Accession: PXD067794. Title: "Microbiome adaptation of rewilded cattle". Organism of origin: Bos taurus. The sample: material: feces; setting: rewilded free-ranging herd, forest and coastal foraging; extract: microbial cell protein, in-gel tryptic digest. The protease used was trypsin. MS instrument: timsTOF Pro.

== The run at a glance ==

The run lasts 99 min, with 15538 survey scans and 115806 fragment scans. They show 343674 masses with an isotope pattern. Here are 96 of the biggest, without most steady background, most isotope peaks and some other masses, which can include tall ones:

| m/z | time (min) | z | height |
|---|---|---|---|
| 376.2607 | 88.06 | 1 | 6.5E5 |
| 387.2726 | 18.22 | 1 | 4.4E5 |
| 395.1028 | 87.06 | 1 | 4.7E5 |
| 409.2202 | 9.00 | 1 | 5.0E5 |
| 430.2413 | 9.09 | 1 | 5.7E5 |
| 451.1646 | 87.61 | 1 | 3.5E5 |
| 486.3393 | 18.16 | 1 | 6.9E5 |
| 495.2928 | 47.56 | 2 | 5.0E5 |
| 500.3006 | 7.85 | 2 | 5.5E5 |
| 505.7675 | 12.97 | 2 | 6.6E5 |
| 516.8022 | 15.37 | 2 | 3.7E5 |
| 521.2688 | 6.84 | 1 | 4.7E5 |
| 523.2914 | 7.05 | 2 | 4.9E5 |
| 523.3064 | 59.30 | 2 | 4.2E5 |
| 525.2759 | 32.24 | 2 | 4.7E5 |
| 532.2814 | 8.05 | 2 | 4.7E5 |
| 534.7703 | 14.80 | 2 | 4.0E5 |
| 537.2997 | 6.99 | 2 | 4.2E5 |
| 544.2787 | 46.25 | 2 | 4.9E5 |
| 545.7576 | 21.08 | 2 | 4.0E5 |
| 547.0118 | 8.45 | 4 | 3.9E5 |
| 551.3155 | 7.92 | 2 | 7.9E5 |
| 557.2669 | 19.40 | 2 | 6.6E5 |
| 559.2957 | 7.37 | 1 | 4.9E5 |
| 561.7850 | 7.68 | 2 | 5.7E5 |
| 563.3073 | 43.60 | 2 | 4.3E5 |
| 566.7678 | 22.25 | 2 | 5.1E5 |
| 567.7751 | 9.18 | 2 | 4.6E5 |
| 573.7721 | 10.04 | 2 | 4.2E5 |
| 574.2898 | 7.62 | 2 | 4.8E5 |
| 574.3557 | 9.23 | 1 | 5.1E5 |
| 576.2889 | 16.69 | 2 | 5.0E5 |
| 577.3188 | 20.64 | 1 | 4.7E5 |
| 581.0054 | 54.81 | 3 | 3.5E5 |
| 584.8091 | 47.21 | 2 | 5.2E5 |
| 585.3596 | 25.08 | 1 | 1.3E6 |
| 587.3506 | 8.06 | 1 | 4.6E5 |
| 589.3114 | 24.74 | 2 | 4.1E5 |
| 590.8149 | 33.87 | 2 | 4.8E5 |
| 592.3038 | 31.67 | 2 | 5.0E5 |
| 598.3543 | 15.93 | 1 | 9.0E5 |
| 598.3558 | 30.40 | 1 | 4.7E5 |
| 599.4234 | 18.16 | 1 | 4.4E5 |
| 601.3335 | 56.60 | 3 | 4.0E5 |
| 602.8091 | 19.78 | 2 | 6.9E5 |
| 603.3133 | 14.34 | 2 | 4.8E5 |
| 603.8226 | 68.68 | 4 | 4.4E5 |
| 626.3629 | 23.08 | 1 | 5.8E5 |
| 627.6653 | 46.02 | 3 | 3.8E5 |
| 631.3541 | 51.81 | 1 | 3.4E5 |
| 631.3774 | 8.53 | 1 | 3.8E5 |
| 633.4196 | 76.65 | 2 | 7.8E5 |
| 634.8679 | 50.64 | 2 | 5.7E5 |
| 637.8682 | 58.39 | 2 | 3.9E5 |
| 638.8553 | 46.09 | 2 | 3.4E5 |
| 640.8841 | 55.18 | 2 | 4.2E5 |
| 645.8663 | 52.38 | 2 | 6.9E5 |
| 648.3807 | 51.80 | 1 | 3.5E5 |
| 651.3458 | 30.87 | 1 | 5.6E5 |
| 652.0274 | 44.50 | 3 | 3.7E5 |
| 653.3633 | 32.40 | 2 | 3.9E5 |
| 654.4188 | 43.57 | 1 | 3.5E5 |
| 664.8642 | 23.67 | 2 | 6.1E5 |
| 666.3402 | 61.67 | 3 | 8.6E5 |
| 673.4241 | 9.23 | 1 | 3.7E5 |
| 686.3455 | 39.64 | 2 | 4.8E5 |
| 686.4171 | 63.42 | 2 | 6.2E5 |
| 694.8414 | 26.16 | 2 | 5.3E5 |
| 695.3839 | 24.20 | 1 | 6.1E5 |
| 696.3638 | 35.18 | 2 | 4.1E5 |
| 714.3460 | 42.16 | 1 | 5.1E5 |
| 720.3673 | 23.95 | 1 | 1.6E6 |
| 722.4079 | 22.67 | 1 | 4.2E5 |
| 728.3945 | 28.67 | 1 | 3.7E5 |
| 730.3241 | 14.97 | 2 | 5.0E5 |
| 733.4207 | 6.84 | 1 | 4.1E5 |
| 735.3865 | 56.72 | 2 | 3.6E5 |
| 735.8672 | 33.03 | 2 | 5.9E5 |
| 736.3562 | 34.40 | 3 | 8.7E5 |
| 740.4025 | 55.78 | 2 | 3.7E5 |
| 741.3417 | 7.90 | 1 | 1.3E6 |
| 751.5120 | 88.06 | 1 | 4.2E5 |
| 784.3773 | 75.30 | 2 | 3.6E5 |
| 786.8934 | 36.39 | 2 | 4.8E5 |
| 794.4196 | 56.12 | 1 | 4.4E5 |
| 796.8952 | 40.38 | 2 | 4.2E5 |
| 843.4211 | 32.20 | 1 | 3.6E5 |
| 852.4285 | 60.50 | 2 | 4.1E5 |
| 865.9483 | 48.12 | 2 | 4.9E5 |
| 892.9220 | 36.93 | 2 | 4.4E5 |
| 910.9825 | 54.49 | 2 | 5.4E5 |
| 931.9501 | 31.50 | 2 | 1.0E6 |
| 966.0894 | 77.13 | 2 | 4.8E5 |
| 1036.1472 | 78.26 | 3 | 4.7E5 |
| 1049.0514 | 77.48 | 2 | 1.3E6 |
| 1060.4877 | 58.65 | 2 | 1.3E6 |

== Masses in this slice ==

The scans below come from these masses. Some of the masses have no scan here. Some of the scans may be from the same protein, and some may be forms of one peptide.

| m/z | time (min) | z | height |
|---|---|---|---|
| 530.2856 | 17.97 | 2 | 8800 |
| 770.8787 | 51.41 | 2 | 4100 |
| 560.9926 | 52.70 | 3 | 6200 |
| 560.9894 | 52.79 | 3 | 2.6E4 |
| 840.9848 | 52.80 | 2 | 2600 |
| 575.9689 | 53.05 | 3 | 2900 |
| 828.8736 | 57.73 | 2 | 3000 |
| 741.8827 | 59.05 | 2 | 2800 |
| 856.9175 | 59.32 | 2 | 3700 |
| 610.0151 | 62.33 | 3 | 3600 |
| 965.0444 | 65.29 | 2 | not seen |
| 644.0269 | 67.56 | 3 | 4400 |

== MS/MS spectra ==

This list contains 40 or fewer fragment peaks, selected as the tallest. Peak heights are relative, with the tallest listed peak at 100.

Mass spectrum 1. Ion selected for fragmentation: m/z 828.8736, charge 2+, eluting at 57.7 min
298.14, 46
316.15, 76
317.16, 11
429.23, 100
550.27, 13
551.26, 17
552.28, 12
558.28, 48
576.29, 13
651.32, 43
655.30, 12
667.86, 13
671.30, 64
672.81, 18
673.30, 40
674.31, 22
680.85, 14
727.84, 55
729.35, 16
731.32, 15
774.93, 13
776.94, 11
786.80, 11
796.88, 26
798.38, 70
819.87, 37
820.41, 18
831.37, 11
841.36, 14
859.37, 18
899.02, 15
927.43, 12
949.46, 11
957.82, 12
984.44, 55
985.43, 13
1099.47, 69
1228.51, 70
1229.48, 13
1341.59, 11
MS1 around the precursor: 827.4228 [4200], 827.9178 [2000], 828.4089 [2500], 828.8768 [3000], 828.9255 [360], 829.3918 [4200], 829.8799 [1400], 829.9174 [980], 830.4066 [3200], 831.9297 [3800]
Best match: DSLLQ(deam)DGEFTM(ox)DLR
Probability: 0.99
Source protein: Profilin-1 (PFN1, P02584)
Fragment ions:
429.23 b4
316.15 b3
1228.51 y10
798.38 y6
1099.47 y9
671.30 y11++
984.44 y8
727.84 y12++
558.28 b5
298.14 b3-H2O
651.32 y5
673.30 b6
819.87 precursor-H2O++
796.88 precursor-CH4SO++
859.37 b8
841.36 b8-H2O
550.27 y4
927.43 y7
655.30 b6-H2O
831.37 a8
1341.59 y11

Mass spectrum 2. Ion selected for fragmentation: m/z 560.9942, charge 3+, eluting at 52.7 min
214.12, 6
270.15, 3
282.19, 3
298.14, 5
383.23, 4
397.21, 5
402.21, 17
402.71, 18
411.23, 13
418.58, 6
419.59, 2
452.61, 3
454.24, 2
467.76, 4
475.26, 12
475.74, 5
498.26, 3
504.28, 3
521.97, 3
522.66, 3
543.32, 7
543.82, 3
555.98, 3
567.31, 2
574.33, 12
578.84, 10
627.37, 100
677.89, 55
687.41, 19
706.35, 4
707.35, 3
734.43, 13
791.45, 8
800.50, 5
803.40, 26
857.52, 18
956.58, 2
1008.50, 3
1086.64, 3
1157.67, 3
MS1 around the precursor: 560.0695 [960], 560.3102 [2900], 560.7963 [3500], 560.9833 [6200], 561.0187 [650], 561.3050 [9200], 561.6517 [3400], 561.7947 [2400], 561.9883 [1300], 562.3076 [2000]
Best match: VNITPAEVGILVGKDR
Probability: 0.99
Source protein: Profilin-1 (PFN1, P02584)
Fragment ions:
627.37 y12++
677.89 y13++
687.41 y6
857.52 y8
734.43 y14++
411.23 b4-NH3
574.33 y5
475.26 y4
578.84 y11++
791.45 y15++
543.32 y10++
214.12 b2
298.14 internal PAE
397.21 internal PAEV
800.50 y7
383.23 internal ITPA
956.58 y9
567.31 internal PAEVGI

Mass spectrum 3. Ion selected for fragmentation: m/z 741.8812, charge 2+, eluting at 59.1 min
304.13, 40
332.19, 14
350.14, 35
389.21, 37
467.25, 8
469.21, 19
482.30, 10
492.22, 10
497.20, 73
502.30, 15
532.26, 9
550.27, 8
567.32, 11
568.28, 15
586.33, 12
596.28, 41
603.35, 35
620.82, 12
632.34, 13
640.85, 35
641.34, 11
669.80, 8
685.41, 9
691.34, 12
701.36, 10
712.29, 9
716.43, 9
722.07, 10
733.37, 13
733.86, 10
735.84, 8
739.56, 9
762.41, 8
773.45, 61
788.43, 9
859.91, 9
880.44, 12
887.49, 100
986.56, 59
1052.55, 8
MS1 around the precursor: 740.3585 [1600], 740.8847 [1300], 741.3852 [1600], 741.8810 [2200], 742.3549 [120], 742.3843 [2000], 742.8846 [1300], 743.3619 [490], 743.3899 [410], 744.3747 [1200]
Best match: (fo)-SSFFVNGLTLGGQK
Probability: 0.30
Could also be: SS(fo)FFVNGLTLGGQK 0.30; S(fo)SFFVNGLTLGGQK 0.30
Source protein: Profilin-1 (PFN1, P02584)
Fragment ions (top candidate):
887.49 y9
497.20 b4
773.45 y8
986.56 y10
596.28 b5
389.21 y4
350.14 b3
603.35 y6
640.85 y12++
469.21 a4
568.28 a5
502.30 y5
332.19 y3
632.34 y12-NH3++
733.37 precursor-NH3++
586.33 y6-NH3
567.32 y11++
716.43 y7

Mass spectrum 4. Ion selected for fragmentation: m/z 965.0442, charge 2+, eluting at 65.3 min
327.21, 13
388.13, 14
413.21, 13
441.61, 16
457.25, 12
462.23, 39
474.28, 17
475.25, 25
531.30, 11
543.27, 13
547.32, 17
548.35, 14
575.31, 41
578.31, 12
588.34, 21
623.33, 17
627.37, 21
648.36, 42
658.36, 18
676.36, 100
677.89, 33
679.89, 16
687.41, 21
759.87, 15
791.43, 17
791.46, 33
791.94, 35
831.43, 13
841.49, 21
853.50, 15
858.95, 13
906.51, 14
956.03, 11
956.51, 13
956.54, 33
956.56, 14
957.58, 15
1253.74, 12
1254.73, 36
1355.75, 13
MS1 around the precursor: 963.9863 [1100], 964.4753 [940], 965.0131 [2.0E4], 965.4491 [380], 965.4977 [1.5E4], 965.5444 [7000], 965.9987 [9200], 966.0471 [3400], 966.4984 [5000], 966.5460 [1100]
Against scan 2, the neutral mass is about 248.11 Da heavier. Shared peaks include scan 2's y4, y6, y9, y12++, y13++ and y15++. Shifted by that mass: that scan's b2 to 462.23 (b4 here).
Best match: TFVNITPAEVGILVGKDR
Probability: 0.90
Source protein: Profilin-1 (PFN1, P02584)
Fragment ions:
676.36 b6
575.31 b5
462.23 b4
956.54 precursor-NH3++
677.89 y13++
791.46 y15++
475.25 y4
627.37 y12++
687.41 y6
658.36 b6-H2O
957.58 y9 isotope
956.56 y9
1355.75 b13
457.25 y4-H2O
1253.74 y12
956.03 precursor-H2O++

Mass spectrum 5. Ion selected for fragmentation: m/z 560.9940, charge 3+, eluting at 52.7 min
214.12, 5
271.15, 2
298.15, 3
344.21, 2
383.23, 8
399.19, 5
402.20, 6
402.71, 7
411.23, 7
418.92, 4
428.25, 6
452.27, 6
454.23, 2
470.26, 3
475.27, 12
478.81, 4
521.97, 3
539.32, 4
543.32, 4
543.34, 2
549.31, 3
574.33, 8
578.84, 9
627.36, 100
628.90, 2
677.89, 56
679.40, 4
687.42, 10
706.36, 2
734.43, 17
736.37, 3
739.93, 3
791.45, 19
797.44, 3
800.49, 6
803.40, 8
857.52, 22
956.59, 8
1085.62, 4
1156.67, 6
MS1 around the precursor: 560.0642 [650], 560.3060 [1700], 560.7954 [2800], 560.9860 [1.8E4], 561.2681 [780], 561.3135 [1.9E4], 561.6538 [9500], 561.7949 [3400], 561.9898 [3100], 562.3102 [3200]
The same precursor as scan 2 and at about the same time. The peaks in common include scan 2's y8, y9, y10++, y11++, y12++, y13++, y14++ and y15++.
Best match: VNITPAEVGILVGKDR
Probability: 0.99
Source protein: Profilin-1 (PFN1, P02584)
Fragment ions:
627.36 y12++
677.89 y13++
857.52 y8
791.45 y15++
734.43 y14++
475.27 y4
687.42 y6
578.84 y11++
956.59 y9
574.33 y5
411.23 b4-NH3
428.25 b4
800.49 y7
1156.67 y11
399.19 internal TPAE
214.12 b2
478.81 y9++
543.32 y10++
1085.62 y10
454.23 internal PAEVG
344.21 y6++

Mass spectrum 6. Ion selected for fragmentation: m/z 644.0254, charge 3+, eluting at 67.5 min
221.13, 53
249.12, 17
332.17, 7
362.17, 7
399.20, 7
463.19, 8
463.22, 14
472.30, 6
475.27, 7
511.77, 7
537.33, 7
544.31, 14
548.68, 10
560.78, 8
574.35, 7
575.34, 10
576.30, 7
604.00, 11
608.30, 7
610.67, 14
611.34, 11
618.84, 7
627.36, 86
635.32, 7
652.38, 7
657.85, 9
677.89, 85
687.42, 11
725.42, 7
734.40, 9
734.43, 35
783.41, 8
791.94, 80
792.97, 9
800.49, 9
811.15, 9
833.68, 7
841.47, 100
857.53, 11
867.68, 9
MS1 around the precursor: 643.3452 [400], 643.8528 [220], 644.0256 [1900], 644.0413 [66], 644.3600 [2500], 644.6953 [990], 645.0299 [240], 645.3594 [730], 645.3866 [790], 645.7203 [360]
Against scan 4, the neutral mass is about 0.98 Da heavier. Recurring here: that scan's y6, y12++ and y13++. Shifted by that mass, divided by the ion's charge: that scan's b4 to 463.22, b5 to 576.30, y15++ to 791.94.
Best match: TFVN(deam)ITPAEVGILVGKDR
Probability: 0.99
Source protein: Profilin-1 (PFN1, P02584)
Fragment ions:
841.47 y16++
627.36 y12++
677.89 y13++
791.94 y15++
734.43 y14++
249.12 b2
463.22 b4
687.42 y6
857.53 y8
800.49 y7
618.84 y12-NH3++
576.30 b5
725.42 y14-H2O++
362.17 internal FVN(deam)
475.27 y4

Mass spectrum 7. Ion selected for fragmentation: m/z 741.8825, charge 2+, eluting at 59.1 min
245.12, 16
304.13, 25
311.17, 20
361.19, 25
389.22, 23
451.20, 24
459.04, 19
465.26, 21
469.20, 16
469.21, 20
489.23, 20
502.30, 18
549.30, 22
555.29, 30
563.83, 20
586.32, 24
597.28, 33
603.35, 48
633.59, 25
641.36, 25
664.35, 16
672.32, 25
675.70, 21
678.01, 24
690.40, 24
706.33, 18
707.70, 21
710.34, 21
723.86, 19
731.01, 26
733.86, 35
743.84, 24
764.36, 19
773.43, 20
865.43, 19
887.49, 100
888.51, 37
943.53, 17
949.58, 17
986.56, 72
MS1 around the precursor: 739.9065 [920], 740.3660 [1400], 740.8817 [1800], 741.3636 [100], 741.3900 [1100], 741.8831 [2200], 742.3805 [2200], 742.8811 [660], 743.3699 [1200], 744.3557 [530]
Best match: SS(fo)FFVNGLTLGGQK
Probability: 0.15
Could also be: S(fo)SFFVNGLTLGGQK 0.15; none of these 0.70
Source protein: Profilin-1 (PFN1, P02584), if the peptide is right
Fragment ions (top candidate):
887.49 y9
986.56 y10
603.35 y6
586.32 y6-NH3
389.22 y4
502.30 y5

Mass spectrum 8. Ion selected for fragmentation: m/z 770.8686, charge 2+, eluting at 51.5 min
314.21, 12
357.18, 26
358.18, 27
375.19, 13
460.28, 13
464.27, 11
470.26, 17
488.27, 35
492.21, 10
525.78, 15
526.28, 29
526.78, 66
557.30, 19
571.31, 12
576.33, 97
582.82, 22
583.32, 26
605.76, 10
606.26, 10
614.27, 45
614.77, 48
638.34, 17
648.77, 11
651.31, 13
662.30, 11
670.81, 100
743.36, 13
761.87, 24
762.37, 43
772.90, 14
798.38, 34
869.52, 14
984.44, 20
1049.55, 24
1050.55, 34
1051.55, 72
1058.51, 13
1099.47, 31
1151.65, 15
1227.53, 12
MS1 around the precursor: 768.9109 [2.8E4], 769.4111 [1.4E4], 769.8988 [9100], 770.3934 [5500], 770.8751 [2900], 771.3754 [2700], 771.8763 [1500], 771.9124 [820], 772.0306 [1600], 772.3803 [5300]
Relative to scan 1, this peptide measures about 116.01 Da lighter. The peaks in common include that scan's y5, y6, y8 and y9. Shifted by that mass: that scan's b6 to 557.30 (b5 here), b8 to 743.36 (b7 here).
Best match: SLLQDGEFTM(ox)DLR
Probability: 0.99
Source protein: Profilin-1 (PFN1, P02584)
Fragment ions:
670.81 y11++
614.77 y10++ isotope
614.27 y10++
762.37 precursor-H2O++ isotope
798.38 y6
1099.47 y9
761.87 precursor-H2O++
984.44 y8
557.30 b5
470.26 internal LLQD
743.36 b7
651.31 y5
1227.53 y10
314.21 b3
662.30 y11-NH3++
605.76 y10-NH3++
606.26 y10-NH3++ isotope

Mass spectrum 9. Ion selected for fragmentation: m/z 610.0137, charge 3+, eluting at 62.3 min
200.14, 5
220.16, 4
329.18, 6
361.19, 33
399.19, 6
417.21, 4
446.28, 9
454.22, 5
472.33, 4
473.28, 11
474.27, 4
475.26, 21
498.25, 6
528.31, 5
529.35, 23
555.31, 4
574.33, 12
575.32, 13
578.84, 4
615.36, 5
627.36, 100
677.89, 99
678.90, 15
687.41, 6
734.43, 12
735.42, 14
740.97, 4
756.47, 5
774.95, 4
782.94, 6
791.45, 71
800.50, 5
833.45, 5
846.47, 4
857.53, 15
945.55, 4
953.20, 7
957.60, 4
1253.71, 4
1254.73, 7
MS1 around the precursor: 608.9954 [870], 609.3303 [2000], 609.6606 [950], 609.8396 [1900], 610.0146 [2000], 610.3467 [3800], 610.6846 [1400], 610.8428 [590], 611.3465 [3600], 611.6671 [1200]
Relative to scan 4, the neutral mass is about 101.05 Da lighter. Shared peaks include scan 4's y4, y6, y12, y12++, y13++ and y15++. Shifted by that mass: that scan's b4 to 361.19 (b3 here).
Best match: FVNITPAEVGILVGKDR
Probability: 0.99
Source protein: Profilin-1 (PFN1, P02584)
Fragment ions:
627.36 y12++
677.89 y13++
791.45 y15++
361.19 b3
475.26 y4
857.53 y8
575.32 b5
734.43 y14++
574.33 y5
446.28 a4
1254.73 b12
782.94 y15-NH3++
399.19 internal TPAE
329.18 internal NIT
687.41 y6
800.50 y7
578.84 y11++
474.27 b4
1253.71 y12

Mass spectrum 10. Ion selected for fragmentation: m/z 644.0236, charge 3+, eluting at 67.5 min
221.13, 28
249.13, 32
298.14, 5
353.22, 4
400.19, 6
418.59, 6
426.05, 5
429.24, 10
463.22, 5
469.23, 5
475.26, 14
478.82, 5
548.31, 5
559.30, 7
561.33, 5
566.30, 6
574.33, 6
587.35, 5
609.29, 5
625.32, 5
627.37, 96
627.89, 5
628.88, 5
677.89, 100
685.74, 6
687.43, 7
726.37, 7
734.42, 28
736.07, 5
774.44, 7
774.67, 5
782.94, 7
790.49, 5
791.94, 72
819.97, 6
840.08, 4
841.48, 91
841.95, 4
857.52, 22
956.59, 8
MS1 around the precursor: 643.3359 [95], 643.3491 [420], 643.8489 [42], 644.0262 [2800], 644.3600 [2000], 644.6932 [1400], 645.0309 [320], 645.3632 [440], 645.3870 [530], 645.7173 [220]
The same precursor as scan 6 and at about the same time. Shared peaks include that scan's y4, y6, y8, y12++, y13++, y14++, y15++ and y16++.
Best match: TFVN(deam)ITPAEVGILVGKDR
Probability: 0.99
Source protein: Profilin-1 (PFN1, P02584)
Fragment ions:
677.89 y13++
627.37 y12++
841.48 y16++
791.94 y15++
249.13 b2
734.42 y14++
221.13 a2
857.52 y8
475.26 y4
429.24 internal VN(deam)IT
956.59 y9
782.94 y15-H2O++
687.43 y6
574.33 y5
463.22 b4
298.14 internal PAE

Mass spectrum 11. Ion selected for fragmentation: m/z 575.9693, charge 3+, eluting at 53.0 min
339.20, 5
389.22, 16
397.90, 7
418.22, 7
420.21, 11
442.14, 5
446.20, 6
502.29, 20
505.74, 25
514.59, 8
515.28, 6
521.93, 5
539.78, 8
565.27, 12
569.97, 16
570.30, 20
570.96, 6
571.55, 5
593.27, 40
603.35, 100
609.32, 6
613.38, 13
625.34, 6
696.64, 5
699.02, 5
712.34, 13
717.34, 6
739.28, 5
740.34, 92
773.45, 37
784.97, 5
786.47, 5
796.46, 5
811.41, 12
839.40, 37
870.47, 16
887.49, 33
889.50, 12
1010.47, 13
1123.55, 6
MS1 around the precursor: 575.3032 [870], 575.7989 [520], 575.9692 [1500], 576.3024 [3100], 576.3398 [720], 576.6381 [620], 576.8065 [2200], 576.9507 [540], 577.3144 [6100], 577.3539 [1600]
Best match: DRSSFFVNGLTLGGQK
Probability: 0.99
Source protein: Profilin-1 (PFN1, P02584)
Fragment ions:
603.35 y6
740.34 b6
593.27 b5
839.40 b7
773.45 y8
887.49 y9
505.74 b9++
502.29 y5
389.22 y4
870.47 y9-NH3
712.34 a6
1010.47 b9
565.27 a5
811.41 a7
420.21 b7++
446.20 b4
1123.55 b10

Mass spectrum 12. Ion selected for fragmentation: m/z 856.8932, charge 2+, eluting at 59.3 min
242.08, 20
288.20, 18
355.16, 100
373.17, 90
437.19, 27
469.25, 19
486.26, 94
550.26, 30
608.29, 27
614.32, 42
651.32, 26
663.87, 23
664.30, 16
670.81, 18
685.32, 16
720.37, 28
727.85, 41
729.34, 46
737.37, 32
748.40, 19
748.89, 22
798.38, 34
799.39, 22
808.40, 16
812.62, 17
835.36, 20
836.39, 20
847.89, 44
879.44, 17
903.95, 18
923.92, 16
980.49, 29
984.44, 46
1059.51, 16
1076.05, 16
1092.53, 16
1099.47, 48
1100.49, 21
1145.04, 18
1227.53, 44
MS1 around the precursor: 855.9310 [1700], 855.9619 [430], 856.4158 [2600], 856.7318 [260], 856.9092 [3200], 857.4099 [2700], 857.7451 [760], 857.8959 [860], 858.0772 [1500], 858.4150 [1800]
Against scan 1, this peptide measures about 56.04 Da heavier. Recurring here: scan 1's y4, y5, y6, y8 and y9. Shifted by that mass: scan 1's b5 to 614.32, b6 to 729.34.
Best match: (cam)-DSLLQDGEFTM(ox)DLR
Probability: 0.75
Could also be: none of these 0.25
Source protein: Profilin-1 (PFN1, P02584), if the peptide is right
Fragment ions:
355.16 b3-H2O
486.26 b4
373.17 b3
1099.47 y9
984.44 y8
729.34 b6
1227.53 y10
847.89 precursor-H2O++
614.32 b5
798.38 y6
550.26 y4
651.32 y5
242.08 b2-H2O
670.81 y11++
288.20 y2

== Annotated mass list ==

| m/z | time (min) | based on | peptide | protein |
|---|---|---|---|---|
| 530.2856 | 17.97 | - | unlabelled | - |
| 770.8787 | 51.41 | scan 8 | SLLQDGEFTM(ox)DLR | PFN1 |
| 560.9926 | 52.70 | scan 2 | VNITPAEVGILVGKDR | PFN1 |
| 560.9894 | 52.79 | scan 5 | VNITPAEVGILVGKDR | PFN1 |
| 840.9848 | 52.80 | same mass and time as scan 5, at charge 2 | VNITPAEVGILVGKDR | PFN1 |
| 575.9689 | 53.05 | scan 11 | DRSSFFVNGLTLGGQK | PFN1 |
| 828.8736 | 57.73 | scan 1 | DSLLQ(deam)DGEFTM(ox)DLR | PFN1 |
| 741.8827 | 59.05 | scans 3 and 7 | (fo)-SSFFVNGLTLGGQK (site uncertain) | PFN1 |
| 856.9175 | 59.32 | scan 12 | (cam)-DSLLQDGEFTM(ox)DLR (uncertain) | PFN1, if the peptide is right |
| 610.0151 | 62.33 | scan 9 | FVNITPAEVGILVGKDR | PFN1 |
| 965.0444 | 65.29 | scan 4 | TFVNITPAEVGILVGKDR | PFN1 |
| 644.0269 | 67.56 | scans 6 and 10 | TFVN(deam)ITPAEVGILVGKDR | PFN1 |

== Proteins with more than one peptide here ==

- Scans 1, 2, 3, 4, 5, 6, 8, 9, 10 and 11: 7 peptides of Profilin-1 (PFN1, P02584). These scans cover residues 39-70 and 76-89 of its 140 residues. Scans 7 and 12 may belong here too.